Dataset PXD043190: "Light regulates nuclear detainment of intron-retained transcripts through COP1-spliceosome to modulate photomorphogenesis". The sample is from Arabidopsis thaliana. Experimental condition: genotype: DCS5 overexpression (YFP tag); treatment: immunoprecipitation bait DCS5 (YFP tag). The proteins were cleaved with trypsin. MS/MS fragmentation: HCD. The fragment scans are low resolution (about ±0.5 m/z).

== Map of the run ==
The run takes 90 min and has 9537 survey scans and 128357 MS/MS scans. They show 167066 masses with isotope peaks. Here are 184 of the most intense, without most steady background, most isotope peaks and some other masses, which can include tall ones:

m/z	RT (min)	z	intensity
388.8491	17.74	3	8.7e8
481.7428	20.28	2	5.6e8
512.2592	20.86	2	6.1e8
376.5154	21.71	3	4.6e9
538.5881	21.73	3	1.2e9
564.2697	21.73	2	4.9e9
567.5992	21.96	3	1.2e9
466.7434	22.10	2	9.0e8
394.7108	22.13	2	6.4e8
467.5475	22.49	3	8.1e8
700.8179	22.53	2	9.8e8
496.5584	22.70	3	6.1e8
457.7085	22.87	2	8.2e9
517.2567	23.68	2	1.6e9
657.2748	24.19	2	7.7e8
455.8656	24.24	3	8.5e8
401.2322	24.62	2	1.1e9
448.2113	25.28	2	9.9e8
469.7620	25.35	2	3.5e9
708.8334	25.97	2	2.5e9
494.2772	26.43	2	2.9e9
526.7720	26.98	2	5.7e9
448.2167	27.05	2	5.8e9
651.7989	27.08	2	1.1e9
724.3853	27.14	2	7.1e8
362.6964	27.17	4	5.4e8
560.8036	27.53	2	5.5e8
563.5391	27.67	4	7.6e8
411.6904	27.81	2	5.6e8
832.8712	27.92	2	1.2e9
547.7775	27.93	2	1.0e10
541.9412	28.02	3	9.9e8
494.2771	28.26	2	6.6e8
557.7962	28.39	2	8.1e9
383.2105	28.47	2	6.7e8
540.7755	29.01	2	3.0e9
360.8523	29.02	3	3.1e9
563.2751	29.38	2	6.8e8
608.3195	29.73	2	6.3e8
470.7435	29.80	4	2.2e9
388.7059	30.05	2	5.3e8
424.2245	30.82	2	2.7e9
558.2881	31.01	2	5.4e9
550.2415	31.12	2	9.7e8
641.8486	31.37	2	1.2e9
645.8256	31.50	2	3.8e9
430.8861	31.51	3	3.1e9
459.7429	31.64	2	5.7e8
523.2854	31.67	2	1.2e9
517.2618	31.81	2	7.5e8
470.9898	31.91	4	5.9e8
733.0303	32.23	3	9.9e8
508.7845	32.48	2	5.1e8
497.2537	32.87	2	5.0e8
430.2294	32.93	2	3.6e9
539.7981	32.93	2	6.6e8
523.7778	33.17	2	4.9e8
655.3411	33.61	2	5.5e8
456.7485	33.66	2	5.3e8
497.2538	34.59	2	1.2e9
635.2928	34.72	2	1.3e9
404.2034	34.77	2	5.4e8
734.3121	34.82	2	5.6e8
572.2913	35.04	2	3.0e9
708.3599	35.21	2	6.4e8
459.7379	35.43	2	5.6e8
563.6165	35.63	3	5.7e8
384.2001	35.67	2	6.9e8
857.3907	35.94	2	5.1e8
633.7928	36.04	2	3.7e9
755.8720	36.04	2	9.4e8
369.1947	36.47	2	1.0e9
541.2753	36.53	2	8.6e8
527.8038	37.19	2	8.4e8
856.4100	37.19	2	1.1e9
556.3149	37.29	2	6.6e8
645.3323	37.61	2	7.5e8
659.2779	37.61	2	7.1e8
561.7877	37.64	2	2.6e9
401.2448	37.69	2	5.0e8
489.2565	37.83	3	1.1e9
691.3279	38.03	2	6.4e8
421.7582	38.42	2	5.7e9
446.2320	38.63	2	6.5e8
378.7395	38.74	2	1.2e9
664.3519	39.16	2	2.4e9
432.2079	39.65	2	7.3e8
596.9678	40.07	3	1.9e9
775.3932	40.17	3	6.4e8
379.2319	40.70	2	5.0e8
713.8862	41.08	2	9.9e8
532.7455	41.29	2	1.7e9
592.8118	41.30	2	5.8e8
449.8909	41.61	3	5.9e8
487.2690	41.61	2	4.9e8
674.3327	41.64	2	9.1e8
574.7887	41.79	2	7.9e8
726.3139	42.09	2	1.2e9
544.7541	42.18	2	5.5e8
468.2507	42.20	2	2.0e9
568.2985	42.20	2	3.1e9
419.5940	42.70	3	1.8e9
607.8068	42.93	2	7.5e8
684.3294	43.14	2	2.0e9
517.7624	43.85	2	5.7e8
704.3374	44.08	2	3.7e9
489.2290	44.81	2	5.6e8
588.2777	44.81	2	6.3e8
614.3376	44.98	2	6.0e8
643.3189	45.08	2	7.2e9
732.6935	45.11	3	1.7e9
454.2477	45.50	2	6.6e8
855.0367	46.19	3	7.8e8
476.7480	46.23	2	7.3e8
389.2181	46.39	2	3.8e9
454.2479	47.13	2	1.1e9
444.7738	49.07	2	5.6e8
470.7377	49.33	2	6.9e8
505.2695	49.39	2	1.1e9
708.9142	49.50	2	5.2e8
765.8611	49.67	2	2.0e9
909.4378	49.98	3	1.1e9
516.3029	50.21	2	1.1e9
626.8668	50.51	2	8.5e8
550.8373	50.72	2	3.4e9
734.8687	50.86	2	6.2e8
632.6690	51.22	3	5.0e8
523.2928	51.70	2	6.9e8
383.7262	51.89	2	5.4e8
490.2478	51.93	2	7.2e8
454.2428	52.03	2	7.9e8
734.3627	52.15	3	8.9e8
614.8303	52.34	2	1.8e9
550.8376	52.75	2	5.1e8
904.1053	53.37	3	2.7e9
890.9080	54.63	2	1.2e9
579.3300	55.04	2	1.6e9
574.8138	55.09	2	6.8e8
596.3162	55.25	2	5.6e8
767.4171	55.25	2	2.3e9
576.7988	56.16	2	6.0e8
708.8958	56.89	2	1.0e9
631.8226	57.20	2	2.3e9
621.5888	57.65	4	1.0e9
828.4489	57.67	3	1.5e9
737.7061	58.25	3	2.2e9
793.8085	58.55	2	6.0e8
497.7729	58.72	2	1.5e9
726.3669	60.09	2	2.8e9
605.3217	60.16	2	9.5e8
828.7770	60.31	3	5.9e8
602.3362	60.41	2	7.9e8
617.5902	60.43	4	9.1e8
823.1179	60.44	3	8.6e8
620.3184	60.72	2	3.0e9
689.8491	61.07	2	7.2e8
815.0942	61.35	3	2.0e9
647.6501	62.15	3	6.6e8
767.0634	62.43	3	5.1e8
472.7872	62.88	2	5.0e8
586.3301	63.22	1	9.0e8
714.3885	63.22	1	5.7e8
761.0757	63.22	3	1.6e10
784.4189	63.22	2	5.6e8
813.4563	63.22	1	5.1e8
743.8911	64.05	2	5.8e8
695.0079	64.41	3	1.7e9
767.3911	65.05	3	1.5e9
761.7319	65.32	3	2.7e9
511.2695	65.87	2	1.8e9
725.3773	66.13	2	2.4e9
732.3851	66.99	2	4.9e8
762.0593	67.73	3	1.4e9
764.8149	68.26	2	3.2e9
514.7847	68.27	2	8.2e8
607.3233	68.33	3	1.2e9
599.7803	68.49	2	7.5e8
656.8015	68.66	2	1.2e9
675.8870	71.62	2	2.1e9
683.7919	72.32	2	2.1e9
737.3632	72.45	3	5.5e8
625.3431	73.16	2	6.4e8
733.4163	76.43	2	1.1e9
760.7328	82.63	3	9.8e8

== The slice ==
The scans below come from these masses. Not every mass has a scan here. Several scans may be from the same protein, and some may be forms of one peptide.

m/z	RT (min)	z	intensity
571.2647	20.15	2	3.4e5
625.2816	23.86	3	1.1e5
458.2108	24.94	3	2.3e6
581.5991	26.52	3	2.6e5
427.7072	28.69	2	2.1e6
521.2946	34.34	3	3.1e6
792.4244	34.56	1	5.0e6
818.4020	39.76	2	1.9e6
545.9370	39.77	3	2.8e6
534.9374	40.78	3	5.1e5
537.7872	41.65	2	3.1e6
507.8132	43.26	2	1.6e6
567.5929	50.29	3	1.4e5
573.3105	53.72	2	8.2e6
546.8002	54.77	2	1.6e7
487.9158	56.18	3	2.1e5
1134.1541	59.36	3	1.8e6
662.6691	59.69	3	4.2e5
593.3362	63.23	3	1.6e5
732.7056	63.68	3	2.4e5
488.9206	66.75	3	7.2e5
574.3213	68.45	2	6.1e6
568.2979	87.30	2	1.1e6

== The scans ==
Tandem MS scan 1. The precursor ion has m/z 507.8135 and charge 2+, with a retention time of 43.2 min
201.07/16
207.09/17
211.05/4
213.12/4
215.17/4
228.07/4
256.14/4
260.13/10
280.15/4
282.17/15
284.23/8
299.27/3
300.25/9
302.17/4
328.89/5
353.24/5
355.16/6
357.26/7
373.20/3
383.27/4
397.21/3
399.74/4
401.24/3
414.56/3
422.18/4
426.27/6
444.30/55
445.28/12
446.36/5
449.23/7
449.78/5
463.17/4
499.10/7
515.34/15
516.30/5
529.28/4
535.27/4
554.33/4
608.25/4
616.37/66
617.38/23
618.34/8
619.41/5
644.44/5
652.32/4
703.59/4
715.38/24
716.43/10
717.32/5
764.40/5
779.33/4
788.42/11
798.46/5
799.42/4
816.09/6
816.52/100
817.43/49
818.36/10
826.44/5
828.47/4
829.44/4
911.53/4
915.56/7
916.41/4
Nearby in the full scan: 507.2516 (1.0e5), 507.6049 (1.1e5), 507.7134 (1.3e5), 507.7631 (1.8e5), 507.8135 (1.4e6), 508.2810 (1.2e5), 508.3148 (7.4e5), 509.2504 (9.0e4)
Top hit: VVTVTAPSLK
How sure: almost certain
Source protein: F-box/FBD/LRR-repeat protein At5g56420 (At5g56420, Q9FM89)
Labelled peaks: 260.13 -> y2 | 282.17 -> b3-H2O | 300.25 -> b3 | 426.27 -> y4-H2O | 444.30 -> y4 | 445.28 -> y4+i | 515.34 -> y5 | 516.30 -> y5+i | 616.37 -> y6 | 617.38 -> y6+i | 715.38 -> y7 | 716.43 -> y7+i | 798.46 -> y8-H2O | 816.52 -> y8 | 817.43 -> y8+i | 915.56 -> y9 | 916.41 -> y9+i

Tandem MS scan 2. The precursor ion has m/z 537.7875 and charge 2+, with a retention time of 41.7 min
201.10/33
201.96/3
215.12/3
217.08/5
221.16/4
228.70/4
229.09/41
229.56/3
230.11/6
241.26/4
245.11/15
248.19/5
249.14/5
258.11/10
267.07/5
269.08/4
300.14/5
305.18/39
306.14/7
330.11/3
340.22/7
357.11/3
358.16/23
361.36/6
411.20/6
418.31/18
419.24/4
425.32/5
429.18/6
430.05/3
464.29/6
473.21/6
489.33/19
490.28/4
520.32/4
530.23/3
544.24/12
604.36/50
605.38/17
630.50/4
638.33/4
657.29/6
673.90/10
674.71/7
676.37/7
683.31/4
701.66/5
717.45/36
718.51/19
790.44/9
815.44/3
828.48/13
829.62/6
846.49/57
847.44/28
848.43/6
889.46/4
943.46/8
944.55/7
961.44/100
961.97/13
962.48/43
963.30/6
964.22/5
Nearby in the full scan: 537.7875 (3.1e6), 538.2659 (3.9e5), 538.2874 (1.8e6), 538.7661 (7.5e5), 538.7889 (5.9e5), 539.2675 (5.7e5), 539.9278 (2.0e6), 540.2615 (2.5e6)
Top hit: IDEIDAIGTK
How sure: almost certain
Source protein: 26S proteasome regulatory subunit 6A homolog A (RPT5A, Q9SEI2) (or a close relative)
Labelled peaks: 201.10 -> a2 | 229.09 -> b2 | 245.11 -> y5^2 | 248.19 -> y2 | 305.18 -> y3 | 330.11 -> a3 | 340.22 -> b3-H2O | 358.16 -> b3 | 418.31 -> y4 | 419.24 -> y4+i | 489.33 -> y5 | 490.28 -> y5+i | 604.36 -> y6 | 605.38 -> y6+i | 657.29 -> b6 | 717.45 -> y7 | 718.51 -> y7+i | 828.48 -> y8-H2O | 829.62 -> y8-H2O+i | 846.49 -> y8 | 847.44 -> y8+i | 943.46 -> y9-H2O | 961.44 -> y9

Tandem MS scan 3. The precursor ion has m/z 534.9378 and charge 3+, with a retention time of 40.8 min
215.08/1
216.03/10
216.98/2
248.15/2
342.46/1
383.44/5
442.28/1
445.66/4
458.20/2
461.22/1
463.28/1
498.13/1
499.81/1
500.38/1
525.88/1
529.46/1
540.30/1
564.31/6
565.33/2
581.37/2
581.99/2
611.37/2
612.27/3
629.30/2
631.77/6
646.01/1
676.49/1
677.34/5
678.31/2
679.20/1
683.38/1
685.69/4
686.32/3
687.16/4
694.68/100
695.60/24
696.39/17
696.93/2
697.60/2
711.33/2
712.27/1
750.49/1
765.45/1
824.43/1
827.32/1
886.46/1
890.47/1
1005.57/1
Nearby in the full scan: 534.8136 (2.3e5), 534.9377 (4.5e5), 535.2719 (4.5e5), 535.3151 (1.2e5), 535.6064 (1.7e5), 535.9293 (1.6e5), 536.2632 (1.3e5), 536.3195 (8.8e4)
Top hit: SQPERDNVLNQFR
How sure: almost certain
Source protein: DEAD-box ATP-dependent RNA helicase 14 (RH14, Q8H136)
Labelled peaks: 216.03 -> b2 | 445.66 -> y7^2 | 564.31 -> y4 | 565.33 -> y4+i | 677.34 -> y5 | 678.31 -> y5+i | 694.68 -> y11^2

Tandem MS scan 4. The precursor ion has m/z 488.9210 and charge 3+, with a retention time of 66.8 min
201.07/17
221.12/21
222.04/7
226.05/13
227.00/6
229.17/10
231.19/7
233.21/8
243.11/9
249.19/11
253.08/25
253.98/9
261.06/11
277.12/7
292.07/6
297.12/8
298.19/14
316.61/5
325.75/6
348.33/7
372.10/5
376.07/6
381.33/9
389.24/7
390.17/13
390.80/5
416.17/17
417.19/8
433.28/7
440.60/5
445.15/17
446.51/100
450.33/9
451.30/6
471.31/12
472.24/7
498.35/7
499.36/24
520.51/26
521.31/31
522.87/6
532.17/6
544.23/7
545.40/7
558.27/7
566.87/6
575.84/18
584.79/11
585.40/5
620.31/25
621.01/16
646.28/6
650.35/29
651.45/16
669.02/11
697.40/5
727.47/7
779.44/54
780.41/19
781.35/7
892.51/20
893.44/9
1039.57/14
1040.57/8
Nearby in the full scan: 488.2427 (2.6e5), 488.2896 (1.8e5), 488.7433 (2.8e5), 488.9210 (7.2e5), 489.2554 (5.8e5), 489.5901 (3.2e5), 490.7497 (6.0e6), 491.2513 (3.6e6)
Top hit: AGPAEFIEEAFKR
How sure: almost certain
Source protein: hypothetical protein (AT9943_LOCUS16979, A0A7G2F1J5)
Labelled peaks: 226.05 -> b3 | 297.12 -> b4 | 298.19 -> y7^3 | 325.75 -> y5^2 | 381.33 -> y6-H2O^2 | 390.17 -> y6^2 | 433.28 -> y3-NH3 | 446.51 -> y11^3 or y7^2 | 450.33 -> y3 | 499.36 -> b10-H2O^2 | 520.51 -> y8^2 | 521.31 -> y4 | 575.84 -> y9-H2O^2 | 584.79 -> y9^2 | 620.31 -> y10^2 | 650.35 -> y5 | 669.02 -> y11^2 | 697.40 -> y12^2 | 779.44 -> y6 | 780.41 -> y6+i | 892.51 -> y7 | 893.44 -> y7+i | 1039.57 -> y8 | 1040.57 -> y8+i

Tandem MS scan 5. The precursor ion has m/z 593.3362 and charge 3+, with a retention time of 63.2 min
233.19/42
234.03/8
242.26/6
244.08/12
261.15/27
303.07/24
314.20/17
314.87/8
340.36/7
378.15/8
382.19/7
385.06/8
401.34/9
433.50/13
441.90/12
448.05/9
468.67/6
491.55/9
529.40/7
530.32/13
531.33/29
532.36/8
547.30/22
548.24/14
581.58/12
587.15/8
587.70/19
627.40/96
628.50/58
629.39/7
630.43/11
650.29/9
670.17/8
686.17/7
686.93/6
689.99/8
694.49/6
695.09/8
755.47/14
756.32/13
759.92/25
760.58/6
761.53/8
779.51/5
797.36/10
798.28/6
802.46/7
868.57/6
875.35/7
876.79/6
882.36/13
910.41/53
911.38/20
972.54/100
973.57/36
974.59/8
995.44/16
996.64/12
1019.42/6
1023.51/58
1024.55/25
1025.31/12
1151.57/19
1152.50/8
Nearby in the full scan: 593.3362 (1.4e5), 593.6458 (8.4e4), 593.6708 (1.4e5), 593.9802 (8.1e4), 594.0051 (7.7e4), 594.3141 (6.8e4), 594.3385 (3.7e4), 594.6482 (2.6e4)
Top hit: SSGFRDFLLKPELLR
How sure: almost certain
Source protein: DEAD-box ATP-dependent RNA helicase 56 (RH56, Q9LFN6)
Labelled peaks: 314.20 -> y5^2 | 401.34 -> y3 | 491.55 -> y8^2 | 530.32 -> y4 | 587.70 -> parent-H2O^3 | 627.40 -> y5 | 650.29 -> b6 | 755.47 -> y6 | 797.36 -> b7 | 798.28 -> b7+i | 868.57 -> y7 | 910.41 -> b8 | 911.38 -> b8+i | 1023.51 -> b9 | 1024.55 -> b9+i | 1151.57 -> b10 | 1152.50 -> b10+i

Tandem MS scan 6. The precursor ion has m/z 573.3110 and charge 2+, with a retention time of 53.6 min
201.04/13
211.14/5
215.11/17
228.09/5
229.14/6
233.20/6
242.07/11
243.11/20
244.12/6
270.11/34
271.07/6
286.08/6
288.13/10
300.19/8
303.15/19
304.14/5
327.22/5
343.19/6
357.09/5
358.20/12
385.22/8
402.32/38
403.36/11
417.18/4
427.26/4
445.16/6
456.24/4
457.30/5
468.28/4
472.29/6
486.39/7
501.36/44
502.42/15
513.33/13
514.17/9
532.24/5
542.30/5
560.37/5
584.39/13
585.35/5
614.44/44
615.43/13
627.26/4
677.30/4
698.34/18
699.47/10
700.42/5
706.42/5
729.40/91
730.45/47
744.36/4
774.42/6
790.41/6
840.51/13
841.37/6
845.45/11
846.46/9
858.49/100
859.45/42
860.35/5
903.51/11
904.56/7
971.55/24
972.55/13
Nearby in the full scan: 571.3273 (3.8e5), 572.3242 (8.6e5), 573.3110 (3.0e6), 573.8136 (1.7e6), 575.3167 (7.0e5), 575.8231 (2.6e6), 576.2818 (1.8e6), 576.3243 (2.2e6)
Top hit: SSLEDLVVQR
How sure: almost certain
Source protein: F-box/FBD/LRR-repeat protein At5g56420 (At5g56420, Q9FM89)
Labelled peaks: 270.11 -> b3-H2O | 286.08 -> y2-NH3 | 288.13 -> b3 | 303.15 -> y2 | 385.22 -> y3-NH3 | 402.32 -> y3 | 403.36 -> y3+i | 417.18 -> b4 | 501.36 -> y4 | 502.42 -> y4+i | 532.24 -> b5 | 614.44 -> y5 | 615.43 -> y5+i | 627.26 -> b6-H2O | 729.40 -> y6 | 730.45 -> y6+i | 744.36 -> b7 | 840.51 -> y7-H2O | 841.37 -> y7-H2O+i | 858.49 -> y7 | 859.45 -> y7+i | 971.55 -> y8 or b9

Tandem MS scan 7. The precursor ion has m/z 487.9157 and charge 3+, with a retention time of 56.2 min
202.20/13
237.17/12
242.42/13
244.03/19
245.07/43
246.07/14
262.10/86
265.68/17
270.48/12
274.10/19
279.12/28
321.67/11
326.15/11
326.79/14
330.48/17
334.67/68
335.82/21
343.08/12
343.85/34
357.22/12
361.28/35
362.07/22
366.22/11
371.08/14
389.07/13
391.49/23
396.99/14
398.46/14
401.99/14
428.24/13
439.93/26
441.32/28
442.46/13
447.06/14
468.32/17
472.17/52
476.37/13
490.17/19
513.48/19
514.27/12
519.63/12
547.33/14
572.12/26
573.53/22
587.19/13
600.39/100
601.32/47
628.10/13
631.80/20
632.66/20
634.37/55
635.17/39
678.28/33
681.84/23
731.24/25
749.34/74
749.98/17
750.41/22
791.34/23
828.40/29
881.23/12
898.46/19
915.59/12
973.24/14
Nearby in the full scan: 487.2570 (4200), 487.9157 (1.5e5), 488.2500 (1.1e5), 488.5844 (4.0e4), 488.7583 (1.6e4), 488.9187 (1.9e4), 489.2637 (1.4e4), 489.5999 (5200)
Top hit: SLRDQLDSWVDK
How sure: almost certain
Source protein: 26S proteasome non-ATPase regulatory subunit 13 homolog B (RPN9B, Q8GYA6)
Labelled peaks: 262.10 -> y2 | 357.22 -> b3 or b6^2 | 361.28 -> y3 | 472.17 -> b4 | 547.33 -> y4 | 600.39 -> b5 | 601.32 -> b5+i | 634.37 -> y5 | 749.34 -> y6 | 828.40 -> b7 | 915.59 -> b8

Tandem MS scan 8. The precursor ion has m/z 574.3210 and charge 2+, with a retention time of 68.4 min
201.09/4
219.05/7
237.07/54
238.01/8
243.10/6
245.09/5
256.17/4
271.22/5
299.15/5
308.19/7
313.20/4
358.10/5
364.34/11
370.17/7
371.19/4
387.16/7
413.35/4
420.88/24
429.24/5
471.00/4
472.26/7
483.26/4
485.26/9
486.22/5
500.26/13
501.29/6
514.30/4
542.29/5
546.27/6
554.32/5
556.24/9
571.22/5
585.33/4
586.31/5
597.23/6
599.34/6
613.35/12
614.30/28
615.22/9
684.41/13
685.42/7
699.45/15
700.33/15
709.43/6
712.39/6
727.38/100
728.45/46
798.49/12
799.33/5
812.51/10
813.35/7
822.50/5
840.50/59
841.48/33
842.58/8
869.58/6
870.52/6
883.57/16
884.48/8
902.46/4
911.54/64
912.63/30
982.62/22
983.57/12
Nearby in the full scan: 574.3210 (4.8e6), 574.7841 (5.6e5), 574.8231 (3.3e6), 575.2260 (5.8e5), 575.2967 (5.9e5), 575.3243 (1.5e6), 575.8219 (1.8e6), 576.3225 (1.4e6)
Top hit: KVAADEILAAF
How sure: almost certain
Source protein: hypothetical protein (AT9943_LOCUS1560, A0A7G2DXL7)
Labelled peaks: 219.05 -> y2-H2O | 237.07 -> y2 | 271.22 -> a3 | 299.15 -> b3 | 308.19 -> y3 | 364.34 -> b7^2 | 370.17 -> b4 | 420.88 -> b8^2 | 485.26 -> b5 | 586.31 -> a6 | 597.23 -> b6-NH3 | 614.30 -> b6 | 615.22 -> b6+i | 709.43 -> b7-H2O | 727.38 -> b7 | 728.45 -> b7+i | 812.51 -> a8 | 822.50 -> b8-H2O | 840.50 -> b8 | 841.48 -> b8+i | 902.46 -> y9-H2O | 911.54 -> b9 | 912.63 -> b9+i | 982.62 -> b10 | 983.57 -> b10+i

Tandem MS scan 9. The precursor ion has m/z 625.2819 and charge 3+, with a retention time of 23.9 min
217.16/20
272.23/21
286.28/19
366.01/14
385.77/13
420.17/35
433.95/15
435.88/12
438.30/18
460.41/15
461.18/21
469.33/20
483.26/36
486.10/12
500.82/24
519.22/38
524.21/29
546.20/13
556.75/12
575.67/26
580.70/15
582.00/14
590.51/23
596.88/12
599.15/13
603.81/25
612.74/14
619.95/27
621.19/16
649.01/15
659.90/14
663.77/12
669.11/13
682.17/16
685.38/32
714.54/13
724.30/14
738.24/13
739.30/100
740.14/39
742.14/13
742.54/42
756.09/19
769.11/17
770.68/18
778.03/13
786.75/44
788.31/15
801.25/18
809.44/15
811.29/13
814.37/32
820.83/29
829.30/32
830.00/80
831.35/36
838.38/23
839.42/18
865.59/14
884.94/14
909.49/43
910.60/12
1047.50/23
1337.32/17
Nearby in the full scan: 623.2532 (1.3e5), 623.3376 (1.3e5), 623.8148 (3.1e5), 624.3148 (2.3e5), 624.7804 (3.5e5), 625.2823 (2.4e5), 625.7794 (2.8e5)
Top hit: DTSSNGHEHAVGYVSGEK
How sure: almost certain
Source protein: Neprosin PEP catalytic domain-containing protein (AXX17_At1g10910, A0A178W5T9)
Labelled peaks: 217.16 -> b2 | 420.17 -> y4 | 438.30 -> y12^3 | 483.26 -> b9^2 | 519.22 -> y5 | 524.21 -> y10^2 or y15^3 | 596.88 -> b12^2 | 682.17 -> b7-NH3 or y6 | 685.38 -> y13^2 | 739.30 -> y7 | 740.14 -> y7+i | 742.54 -> y14^2 | 811.29 -> b8-NH3 | 829.30 -> y16^2 | 838.38 -> y8 | 909.49 -> y9 | 910.60 -> y9+i

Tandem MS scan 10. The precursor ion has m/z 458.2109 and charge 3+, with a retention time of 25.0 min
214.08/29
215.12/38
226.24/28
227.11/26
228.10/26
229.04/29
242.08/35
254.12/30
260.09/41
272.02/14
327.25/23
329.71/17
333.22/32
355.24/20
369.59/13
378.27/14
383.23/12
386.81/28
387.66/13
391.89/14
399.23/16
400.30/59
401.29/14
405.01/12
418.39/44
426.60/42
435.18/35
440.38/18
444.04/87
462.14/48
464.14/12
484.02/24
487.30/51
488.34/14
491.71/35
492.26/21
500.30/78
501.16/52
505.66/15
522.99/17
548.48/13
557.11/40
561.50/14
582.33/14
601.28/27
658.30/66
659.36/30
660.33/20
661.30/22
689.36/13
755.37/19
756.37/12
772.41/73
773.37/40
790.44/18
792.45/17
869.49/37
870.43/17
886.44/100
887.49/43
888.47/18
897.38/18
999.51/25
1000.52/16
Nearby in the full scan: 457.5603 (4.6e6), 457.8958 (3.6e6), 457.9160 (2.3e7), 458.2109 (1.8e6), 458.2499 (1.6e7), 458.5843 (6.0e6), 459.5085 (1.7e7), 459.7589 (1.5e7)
Top hit: not identified

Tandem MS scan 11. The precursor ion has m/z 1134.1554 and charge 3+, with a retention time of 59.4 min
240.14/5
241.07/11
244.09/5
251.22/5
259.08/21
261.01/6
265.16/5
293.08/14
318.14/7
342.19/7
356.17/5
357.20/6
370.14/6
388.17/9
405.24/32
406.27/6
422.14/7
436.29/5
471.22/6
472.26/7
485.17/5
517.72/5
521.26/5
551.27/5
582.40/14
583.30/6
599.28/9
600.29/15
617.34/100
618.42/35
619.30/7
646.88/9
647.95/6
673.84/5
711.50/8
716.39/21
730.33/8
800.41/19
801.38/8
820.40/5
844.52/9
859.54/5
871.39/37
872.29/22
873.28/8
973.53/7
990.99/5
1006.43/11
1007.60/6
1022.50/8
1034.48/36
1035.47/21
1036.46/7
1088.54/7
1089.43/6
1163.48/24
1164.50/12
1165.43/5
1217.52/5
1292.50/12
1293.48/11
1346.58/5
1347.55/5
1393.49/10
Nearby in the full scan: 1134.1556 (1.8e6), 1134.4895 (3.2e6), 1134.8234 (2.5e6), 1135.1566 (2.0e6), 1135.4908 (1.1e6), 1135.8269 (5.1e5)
Top hit: [Acetyl]-GDARDNEAYEEELLDYEEEDEKVPDSGNK
How sure: almost certain
Source protein: DEAD-box ATP-dependent RNA helicase 56 (RH56, Q9LFN6)
Labelled peaks: 244.09 -> y2-NH3 | 318.14 -> y3 | 388.17 -> y4-NH3 | 405.24 -> y4 | 406.27 -> y4+i | 436.29 -> b8^2 | 517.72 -> b9^2 | 582.40 -> b10^2 | 599.28 -> y6-H2O | 600.29 -> y6-NH3 | 617.34 -> y6 | 618.42 -> y6+i | 646.88 -> b11^2 | 673.84 -> y12^2 | 711.50 -> b12^2 | 716.39 -> y7 | 800.41 -> b7 | 801.38 -> b7+i | 844.52 -> y8 | 871.39 -> b8 | 872.29 -> b8+i | 973.53 -> y9 | 1006.43 -> a9 | 1034.48 -> b9 | 1035.47 -> b9+i | 1088.54 -> y10 | 1163.48 -> b10 | 1164.50 -> b10+i | 1217.52 -> y11 | 1292.50 -> b11 | 1293.48 -> b11+i | 1346.58 -> y12 | 1347.55 -> y12+i | 1393.49 -> a12

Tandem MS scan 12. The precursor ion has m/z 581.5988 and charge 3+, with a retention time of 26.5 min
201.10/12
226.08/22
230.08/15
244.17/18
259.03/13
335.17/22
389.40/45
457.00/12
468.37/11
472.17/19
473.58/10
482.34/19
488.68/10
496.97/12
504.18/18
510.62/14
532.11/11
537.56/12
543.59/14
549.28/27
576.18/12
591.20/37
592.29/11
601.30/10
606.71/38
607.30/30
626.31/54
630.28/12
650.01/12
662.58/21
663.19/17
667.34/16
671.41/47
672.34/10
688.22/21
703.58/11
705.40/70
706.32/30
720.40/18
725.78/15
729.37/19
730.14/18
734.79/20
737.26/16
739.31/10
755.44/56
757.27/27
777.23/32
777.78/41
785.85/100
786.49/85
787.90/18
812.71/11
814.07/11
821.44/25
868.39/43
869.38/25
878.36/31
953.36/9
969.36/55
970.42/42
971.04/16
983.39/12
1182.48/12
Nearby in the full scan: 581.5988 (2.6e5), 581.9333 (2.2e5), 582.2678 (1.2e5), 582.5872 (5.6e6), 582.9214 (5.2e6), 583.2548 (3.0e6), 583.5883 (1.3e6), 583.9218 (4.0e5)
Top hit: TANDEDKTYNSDITR
How sure: almost certain
Source protein: Villin-4 (VLN4, O65570)
Labelled peaks: 259.03 -> a3 or y2-NH3 | 389.40 -> y3 | 504.18 -> y4 | 549.28 -> y9^2 | 591.20 -> y5 | 592.29 -> y5+i | 606.71 -> y10^2 | 671.41 -> y11^2 | 688.22 -> y6-NH3 | 705.40 -> y6 | 706.32 -> y6+i | 734.79 -> b13^2 | 785.85 -> y13^2 | 821.44 -> y14^2 | 868.39 -> y7 | 869.38 -> y7+i | 969.36 -> y8 | 970.42 -> y8+i

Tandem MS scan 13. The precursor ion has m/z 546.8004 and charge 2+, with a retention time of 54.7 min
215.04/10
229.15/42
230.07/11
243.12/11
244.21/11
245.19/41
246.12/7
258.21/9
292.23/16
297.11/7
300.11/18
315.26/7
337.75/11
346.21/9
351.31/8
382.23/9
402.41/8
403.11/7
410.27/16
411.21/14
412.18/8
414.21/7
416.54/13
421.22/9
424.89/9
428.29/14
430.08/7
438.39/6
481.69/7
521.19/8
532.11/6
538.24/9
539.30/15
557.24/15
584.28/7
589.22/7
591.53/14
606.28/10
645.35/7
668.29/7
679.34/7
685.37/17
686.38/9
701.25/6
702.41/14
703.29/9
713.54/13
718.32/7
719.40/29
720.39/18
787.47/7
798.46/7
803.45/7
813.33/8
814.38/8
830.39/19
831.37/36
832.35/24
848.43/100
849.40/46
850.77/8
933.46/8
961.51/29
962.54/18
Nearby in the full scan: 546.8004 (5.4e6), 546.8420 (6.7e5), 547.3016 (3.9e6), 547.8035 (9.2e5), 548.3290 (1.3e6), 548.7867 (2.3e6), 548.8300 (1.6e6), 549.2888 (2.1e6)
Top hit: YKEQGLEIL
How sure: almost certain
Source protein: Probable glutathione peroxidase 2 (GPX2, O04922)
Labelled peaks: 245.19 -> y2 | 292.23 -> b2 | 403.11 -> b3-H2O | 421.22 -> b3 | 424.89 -> b7^2 | 589.22 -> b5-NH3 | 606.28 -> b5 | 702.41 -> b6-NH3 | 719.40 -> b6 | 830.39 -> b7-H2O | 831.37 -> b7-NH3 | 832.35 -> b7-NH3+i | 848.43 -> b7 | 849.40 -> b7+i | 961.51 -> b8 | 962.54 -> b8+i

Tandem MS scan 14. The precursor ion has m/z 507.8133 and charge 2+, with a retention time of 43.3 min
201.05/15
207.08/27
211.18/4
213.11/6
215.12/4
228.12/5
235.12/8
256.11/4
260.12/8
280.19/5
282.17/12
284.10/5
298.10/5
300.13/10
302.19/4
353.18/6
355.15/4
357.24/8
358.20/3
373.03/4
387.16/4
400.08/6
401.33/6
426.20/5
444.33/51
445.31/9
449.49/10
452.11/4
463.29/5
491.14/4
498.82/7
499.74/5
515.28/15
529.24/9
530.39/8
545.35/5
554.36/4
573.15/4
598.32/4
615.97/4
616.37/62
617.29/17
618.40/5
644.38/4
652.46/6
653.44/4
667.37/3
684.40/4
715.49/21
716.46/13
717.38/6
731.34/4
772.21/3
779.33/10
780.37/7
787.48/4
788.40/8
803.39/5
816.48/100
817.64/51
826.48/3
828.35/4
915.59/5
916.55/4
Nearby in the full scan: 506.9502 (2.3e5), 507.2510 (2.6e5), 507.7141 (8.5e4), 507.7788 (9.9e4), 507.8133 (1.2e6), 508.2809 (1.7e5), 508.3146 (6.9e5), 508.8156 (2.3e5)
The same precursor as scan 1 and at about the same time. The peaks in common include scan 1's b3, y2, y4, y5, y6, y7, y8 and y9.
Top hit: VVTVTAPSLK
How sure: almost certain
Source protein: F-box/FBD/LRR-repeat protein At5g56420 (At5g56420, Q9FM89)
Labelled peaks: 260.12 -> y2 | 282.17 -> b3-H2O | 300.13 -> b3 | 444.33 -> y4 | 445.31 -> y4+i | 449.49 -> y9-H2O^2 | 515.28 -> y5 | 598.32 -> y6-H2O | 616.37 -> y6 | 617.29 -> y6+i | 715.49 -> y7 | 716.46 -> y7+i | 816.48 -> y8 | 817.64 -> y8+i | 915.59 -> y9

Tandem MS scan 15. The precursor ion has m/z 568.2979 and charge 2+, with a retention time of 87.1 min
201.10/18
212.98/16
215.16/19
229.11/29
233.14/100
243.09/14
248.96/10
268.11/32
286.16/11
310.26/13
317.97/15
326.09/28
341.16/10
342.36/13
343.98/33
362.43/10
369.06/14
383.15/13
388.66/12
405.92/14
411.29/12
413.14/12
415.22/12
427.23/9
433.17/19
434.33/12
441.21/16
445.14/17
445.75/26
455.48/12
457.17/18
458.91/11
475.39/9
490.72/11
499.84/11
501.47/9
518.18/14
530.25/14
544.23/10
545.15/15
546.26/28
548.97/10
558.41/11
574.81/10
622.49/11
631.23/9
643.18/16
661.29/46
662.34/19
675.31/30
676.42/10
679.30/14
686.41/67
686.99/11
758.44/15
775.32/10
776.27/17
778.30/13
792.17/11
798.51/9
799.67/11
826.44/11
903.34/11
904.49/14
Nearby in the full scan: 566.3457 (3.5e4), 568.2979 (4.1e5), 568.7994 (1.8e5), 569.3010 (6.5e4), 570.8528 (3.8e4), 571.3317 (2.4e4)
Top hit: IDPSTFLETL
How sure: almost certain
Source protein: hypothetical protein (AT9943_LOCUS1560, A0A7G2DXL7)
Labelled peaks: 201.10 -> a2 | 215.16 -> y2-H2O | 229.11 -> b2 | 233.14 -> y2 | 326.09 -> b3 | 413.14 -> b4 | 475.39 -> y4 | 622.49 -> y5 | 661.29 -> b6 | 662.34 -> b6+i | 903.34 -> b8

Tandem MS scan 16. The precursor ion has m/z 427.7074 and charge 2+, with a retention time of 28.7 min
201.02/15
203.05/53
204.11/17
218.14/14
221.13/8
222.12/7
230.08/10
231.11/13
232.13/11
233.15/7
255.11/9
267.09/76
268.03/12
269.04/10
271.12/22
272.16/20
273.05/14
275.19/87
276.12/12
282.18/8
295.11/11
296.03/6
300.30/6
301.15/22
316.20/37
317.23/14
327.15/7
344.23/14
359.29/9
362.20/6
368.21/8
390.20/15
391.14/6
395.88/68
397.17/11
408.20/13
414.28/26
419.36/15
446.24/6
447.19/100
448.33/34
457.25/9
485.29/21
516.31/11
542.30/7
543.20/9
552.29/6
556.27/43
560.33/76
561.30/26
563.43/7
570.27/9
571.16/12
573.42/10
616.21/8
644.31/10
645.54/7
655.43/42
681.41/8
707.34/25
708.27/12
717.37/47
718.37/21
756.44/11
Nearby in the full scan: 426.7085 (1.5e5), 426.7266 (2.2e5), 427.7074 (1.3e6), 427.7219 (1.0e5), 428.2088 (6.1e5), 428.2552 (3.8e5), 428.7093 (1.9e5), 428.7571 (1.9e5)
Top hit: M[Oxidation]FIGDGAK
How sure: almost certain
Source protein: 26S proteasome regulatory subunit 6A homolog A (RPT5A, Q9SEI2) (or a close relative)
Labelled peaks: 218.14 -> y2 | 267.09 -> a2 | 275.19 -> y3 | 295.11 -> b2 | 390.20 -> y4 or b3-H2O | 408.20 -> b3 | 447.19 -> y5 | 448.33 -> y5+i | 542.30 -> y6-H2O | 552.29 -> a5 | 560.33 -> y6 | 561.30 -> y6+i | 707.34 -> y7

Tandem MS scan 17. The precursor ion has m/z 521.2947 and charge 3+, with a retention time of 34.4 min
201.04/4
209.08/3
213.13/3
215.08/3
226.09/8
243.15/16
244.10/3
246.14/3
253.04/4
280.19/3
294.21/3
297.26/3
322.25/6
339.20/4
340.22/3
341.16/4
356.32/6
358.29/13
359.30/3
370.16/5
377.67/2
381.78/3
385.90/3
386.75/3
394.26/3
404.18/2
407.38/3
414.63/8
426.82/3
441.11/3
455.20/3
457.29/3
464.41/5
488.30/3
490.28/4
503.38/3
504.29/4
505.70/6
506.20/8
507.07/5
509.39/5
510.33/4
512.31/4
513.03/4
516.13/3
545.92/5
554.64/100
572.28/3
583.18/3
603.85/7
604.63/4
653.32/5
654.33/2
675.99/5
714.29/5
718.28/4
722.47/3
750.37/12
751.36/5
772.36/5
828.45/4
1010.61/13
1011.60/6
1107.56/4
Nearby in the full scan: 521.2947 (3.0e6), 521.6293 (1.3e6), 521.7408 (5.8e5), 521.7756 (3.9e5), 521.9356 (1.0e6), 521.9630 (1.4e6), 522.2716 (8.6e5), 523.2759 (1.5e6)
Top hit: NQIVPPAKDQIPNK
How sure: almost certain
Source protein: hypothetical protein (AT9943_LOCUS1560, A0A7G2DXL7)
Labelled peaks: 226.09 -> b2-NH3 | 243.15 -> b2 | 339.20 -> b3-NH3 | 356.32 -> b3 | 358.29 -> y3 | 359.30 -> y3+i | 455.20 -> b4 | 457.29 -> y8^2 | 506.20 -> y9^2 | 554.64 -> y10^2 | 603.85 -> y11^2 | 1010.61 -> y9 | 1011.60 -> y9+i | 1107.56 -> y10

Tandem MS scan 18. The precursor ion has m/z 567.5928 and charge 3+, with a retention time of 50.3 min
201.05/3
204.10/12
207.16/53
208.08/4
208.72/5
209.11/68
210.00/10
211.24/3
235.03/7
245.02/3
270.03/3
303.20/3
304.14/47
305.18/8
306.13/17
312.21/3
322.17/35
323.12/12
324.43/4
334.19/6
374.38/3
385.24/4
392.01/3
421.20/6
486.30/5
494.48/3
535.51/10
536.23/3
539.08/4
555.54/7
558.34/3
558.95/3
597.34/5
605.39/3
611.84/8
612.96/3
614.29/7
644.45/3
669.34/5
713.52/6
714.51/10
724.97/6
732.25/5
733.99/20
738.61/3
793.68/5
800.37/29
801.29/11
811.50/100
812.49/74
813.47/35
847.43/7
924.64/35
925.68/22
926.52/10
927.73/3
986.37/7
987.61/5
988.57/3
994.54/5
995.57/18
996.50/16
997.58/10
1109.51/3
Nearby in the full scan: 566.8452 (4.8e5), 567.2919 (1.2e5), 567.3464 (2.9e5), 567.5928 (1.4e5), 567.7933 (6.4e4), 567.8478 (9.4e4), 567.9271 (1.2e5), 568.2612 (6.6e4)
Top hit: SFEDIDFDKDDAVGK
How sure: highly likely
Source protein: Sodium/calcium exchanger NCL (NCL, Q8L636)
Labelled peaks: 204.10 -> y2 | 207.16 -> a2 | 235.03 -> b2 | 303.20 -> y3 | 374.38 -> y4 | 555.54 -> y10^2 | 611.84 -> y11^2 | 669.34 -> y12^2 | 732.25 -> y7 | 733.99 -> y13^2 | 847.43 -> y8 | 994.54 -> y9 | 1109.51 -> y10

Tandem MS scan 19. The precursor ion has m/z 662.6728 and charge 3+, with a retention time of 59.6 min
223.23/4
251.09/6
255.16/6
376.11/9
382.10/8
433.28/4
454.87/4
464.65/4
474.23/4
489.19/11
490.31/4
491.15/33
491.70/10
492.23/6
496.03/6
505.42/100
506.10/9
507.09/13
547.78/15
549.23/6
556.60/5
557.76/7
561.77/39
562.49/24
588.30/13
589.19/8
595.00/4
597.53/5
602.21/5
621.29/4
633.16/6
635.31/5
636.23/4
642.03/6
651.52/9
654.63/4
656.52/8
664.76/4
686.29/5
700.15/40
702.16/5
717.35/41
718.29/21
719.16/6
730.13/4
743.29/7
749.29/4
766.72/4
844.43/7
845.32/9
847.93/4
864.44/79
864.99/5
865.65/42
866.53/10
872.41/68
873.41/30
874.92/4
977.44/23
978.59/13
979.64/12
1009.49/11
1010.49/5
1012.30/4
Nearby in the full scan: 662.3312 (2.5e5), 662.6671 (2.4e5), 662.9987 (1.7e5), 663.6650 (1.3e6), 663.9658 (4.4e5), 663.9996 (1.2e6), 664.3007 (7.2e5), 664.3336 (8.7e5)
Top hit: AVDRETAEHLFEVINSR
How sure: almost certain
Source protein: Glycerol-3-phosphate dehydrogenase [NAD(+)] GPDHC1, cytosolic (GPDHC1, O22216)
Labelled peaks: 376.11 -> y3 | 489.19 -> y4 or y8^2 | 505.42 -> b9^2 | 557.76 -> y9^2 | 561.77 -> b10^2 | 588.30 -> y5 | 635.31 -> b11^2 | 700.15 -> b12^2 | 717.35 -> y6 | 718.29 -> y6+i | 743.29 -> b7 | 749.29 -> b13^2 | 864.44 -> y7 | 872.41 -> b8 | 873.41 -> b8+i | 977.44 -> y8 | 978.59 -> y8+i | 1009.49 -> b9 | 1010.49 -> b9+i

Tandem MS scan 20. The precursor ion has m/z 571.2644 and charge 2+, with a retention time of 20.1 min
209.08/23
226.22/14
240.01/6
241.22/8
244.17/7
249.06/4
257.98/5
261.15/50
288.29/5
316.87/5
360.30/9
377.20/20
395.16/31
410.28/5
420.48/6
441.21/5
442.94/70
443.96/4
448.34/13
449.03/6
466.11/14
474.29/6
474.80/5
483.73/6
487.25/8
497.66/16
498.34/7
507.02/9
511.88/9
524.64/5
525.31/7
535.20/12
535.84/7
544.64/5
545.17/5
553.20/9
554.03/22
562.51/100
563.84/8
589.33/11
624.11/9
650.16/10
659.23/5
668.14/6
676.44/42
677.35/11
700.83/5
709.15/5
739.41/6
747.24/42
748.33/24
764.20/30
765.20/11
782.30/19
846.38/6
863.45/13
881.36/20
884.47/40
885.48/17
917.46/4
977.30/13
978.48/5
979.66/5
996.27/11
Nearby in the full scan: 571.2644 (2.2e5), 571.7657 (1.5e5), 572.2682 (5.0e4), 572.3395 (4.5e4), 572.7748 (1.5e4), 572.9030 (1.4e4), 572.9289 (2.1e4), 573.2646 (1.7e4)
Top hit: EQHASDNVNK
How sure: almost certain
Source protein: Ras-related protein RABE1c (RABE1C, P28186) (or a close relative)
Labelled peaks: 240.01 -> b2-H2O | 241.22 -> b2-NH3 | 244.17 -> y2-NH3 | 257.98 -> b2 | 261.15 -> y2 | 360.30 -> y3 | 377.20 -> b3-H2O | 395.16 -> b3 | 442.94 -> y8^2 | 466.11 -> b4 | 474.29 -> y4 | 507.02 -> y9^2 | 525.31 -> a5 | 535.20 -> b5-H2O | 553.20 -> b5 | 562.51 -> parent-H2O^2 | 589.33 -> y5 | 650.16 -> b6-H2O | 659.23 -> y6-NH3 | 668.14 -> b6 | 676.44 -> y6 | 677.35 -> y6+i | 747.24 -> y7 | 748.33 -> y7+i | 764.20 -> b7-H2O | 765.20 -> b7-H2O+i | 782.30 -> b7 | 863.45 -> b8-H2O | 881.36 -> b8 | 884.47 -> y8 | 885.48 -> y8+i

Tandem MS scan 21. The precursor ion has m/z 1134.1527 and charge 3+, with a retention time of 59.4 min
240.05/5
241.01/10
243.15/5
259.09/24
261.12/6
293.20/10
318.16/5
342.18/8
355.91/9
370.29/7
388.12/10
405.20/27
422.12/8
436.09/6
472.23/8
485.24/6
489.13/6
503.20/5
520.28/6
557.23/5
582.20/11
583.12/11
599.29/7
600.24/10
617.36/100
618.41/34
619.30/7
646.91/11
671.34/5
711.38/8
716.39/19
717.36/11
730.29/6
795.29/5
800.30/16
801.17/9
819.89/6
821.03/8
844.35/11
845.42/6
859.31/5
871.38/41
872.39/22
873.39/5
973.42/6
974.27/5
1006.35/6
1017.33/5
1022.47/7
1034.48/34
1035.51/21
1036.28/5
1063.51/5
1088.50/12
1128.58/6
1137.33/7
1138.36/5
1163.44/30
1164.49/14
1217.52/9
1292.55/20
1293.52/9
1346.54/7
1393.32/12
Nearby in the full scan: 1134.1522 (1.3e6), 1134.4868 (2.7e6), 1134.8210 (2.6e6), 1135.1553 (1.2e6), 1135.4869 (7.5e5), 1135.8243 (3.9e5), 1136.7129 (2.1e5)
The same precursor as scan 11 and at about the same time. Recurring here: that scan's y3, y4, y6, y7, y9, y10, y11 and y12.
Top hit: [Acetyl]-GDARDNEAYEEELLDYEEEDEKVPDSGNK
How sure: almost certain
Source protein: DEAD-box ATP-dependent RNA helicase 56 (RH56, Q9LFN6)
Labelled peaks: 243.15 -> y2-H2O | 261.12 -> y2 | 318.16 -> y3 | 388.12 -> y4-NH3 | 405.20 -> y4 | 436.09 -> b8^2 | 503.20 -> y5-NH3 | 520.28 -> y5 | 557.23 -> b5 | 582.20 -> b10^2 | 599.29 -> y6-H2O | 600.24 -> y6-NH3 | 617.36 -> y6 | 618.41 -> y6+i | 646.91 -> b11^2 | 671.34 -> b6 | 711.38 -> b12^2 | 716.39 -> y7 | 717.36 -> y7+i | 800.30 -> b7 | 801.17 -> b7+i | 819.89 -> y14^2 | 844.35 -> y8 or y21^3 | 871.38 -> b8 | 872.39 -> b8+i | 973.42 -> y9 | 974.27 -> y9+i | 1017.33 -> b9-NH3 | 1034.48 -> b9 | 1035.51 -> b9+i | 1088.50 -> y10 | 1163.44 -> b10 | 1164.49 -> b10+i | 1217.52 -> y11 | 1292.55 -> b11 | 1293.52 -> b11+i | 1346.54 -> y12

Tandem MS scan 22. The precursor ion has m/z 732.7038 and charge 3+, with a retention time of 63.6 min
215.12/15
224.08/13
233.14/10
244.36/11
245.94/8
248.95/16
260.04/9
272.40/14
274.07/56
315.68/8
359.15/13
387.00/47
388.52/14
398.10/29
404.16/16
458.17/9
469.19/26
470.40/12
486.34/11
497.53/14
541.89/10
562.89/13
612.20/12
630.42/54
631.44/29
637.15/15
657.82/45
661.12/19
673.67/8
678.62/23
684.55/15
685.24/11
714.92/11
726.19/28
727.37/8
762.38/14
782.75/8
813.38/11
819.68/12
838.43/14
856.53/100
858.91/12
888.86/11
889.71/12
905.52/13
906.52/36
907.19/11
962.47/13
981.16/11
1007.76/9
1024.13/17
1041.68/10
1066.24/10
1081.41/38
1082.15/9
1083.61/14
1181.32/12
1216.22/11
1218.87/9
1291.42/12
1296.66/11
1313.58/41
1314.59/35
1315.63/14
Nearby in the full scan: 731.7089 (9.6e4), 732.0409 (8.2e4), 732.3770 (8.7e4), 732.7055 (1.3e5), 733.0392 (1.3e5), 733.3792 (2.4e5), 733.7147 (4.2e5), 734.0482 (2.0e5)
Top hit: SGEIVPYHPPFNLDPEVGTK
How sure: highly likely
Source protein: Triacylglycerol lipase SDP1 (SDP1, Q9LZA6)
Labelled peaks: 245.94 -> a3 | 274.07 -> b3 | 315.68 -> y6^2 | 359.15 -> a4 | 387.00 -> b4 | 404.16 -> y4 | 458.17 -> a5 | 630.42 -> y6 | 631.44 -> y6+i | 657.82 -> y12^2 | 726.19 -> b13^2 or y13^2 | 905.52 -> y16^2 | 962.47 -> y17^2 or b9-H2O | 1313.58 -> y12 | 1314.59 -> y12+i

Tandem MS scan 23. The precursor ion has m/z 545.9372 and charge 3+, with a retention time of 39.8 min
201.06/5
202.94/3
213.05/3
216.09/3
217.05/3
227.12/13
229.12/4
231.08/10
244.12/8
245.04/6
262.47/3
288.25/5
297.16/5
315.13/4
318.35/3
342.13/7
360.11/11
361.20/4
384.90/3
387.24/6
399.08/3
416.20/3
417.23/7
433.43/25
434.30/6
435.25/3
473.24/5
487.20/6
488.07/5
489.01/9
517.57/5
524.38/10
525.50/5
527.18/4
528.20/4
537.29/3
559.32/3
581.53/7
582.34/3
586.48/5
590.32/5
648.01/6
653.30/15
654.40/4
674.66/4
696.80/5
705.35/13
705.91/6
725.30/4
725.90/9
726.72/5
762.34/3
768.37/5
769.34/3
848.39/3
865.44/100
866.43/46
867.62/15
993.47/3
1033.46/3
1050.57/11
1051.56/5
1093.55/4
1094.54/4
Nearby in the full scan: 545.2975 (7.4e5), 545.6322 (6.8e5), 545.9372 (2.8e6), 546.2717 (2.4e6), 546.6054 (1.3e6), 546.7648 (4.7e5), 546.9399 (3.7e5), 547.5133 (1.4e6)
Top hit: LLDDEGQPDEHVIR
How sure: almost certain
Source protein: Sodium/calcium exchanger NCL (NCL, Q8L636)
Labelled peaks: 227.12 -> b2 | 288.25 -> y2 | 342.13 -> b3 | 387.24 -> y3 | 433.43 -> y7^2 | 524.38 -> y4 | 590.32 -> y10^2 | 653.30 -> y5 | 654.40 -> y5+i | 705.35 -> y12^2 | 768.37 -> y6 | 769.34 -> y6+i | 865.44 -> y7 | 866.43 -> y7+i | 993.47 -> y8 | 1050.57 -> y9 | 1051.56 -> y9+i

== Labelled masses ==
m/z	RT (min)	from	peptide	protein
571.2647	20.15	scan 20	EQHASDNVNK	RABE1C (or a close relative)
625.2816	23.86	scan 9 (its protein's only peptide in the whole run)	DTSSNGHEHAVGYVSGEK	Neprosin PEP catalytic domain-containing protein (A0A178W5T9) (rests on one peptide)
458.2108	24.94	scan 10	not assigned	-
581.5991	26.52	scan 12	TANDEDKTYNSDITR	VLN4
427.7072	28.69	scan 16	M[Oxidation]FIGDGAK	RPT5A (or a close relative)
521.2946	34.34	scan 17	NQIVPPAKDQIPNK	hypothetical protein (A0A7G2DXL7)
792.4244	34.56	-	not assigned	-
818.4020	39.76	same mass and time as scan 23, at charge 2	LLDDEGQPDEHVIR	NCL
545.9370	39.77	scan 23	LLDDEGQPDEHVIR	NCL
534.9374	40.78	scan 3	SQPERDNVLNQFR	RH14
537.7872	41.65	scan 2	IDEIDAIGTK	RPT5A (or a close relative)
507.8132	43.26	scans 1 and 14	VVTVTAPSLK	At5g56420
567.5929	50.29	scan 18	SFEDIDFDKDDAVGK	NCL
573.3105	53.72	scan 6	SSLEDLVVQR	At5g56420
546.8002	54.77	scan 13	YKEQGLEIL	GPX2
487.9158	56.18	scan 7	SLRDQLDSWVDK	RPN9B
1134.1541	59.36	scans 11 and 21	[Acetyl]-GDARDNEAYEEELLDYEEEDEKVPDSGNK	RH56
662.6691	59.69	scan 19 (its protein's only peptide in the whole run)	AVDRETAEHLFEVINSR	GPDHC1 (rests on one peptide)
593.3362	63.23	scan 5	SSGFRDFLLKPELLR	RH56
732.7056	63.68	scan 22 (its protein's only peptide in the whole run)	SGEIVPYHPPFNLDPEVGTK	SDP1 (rests on one peptide)
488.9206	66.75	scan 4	AGPAEFIEEAFKR	hypothetical protein (A0A7G2F1J5)
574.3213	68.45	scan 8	KVAADEILAAF	hypothetical protein (A0A7G2DXL7)
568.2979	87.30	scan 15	IDPSTFLETL	hypothetical protein (A0A7G2DXL7)

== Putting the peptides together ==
- Scans 1, 6 and 14: 2 peptides of F-box/FBD/LRR-repeat protein At5g56420 (At5g56420, Q9FM89). These scans cover residues 180-189 and 197-206 of its 422 residues.
- Scans 2 and 16: 2 peptides of 26S proteasome regulatory subunit 6A homolog A (RPT5A, Q9SEI2). These scans cover residues 244-251 and 270-279 of its 424 residues. Each could also come from a close relative.
- Scans 5, 11 and 21: 2 peptides of DEAD-box ATP-dependent RNA helicase 56 (RH56, Q9LFN6). These scans cover residues 2-30 and 45-59 of its 427 residues.
- Scans 8, 15 and 17: 3 peptides of hypothetical protein (AT9943_LOCUS1560, A0A7G2DXL7). These scans cover residues 35-48, 65-75 and 83-92 of its 423 residues.
- Scans 18 and 23: 2 peptides of Sodium/calcium exchanger NCL (NCL, Q8L636). These scans cover residues 292-305 and 332-346 of its 585 residues.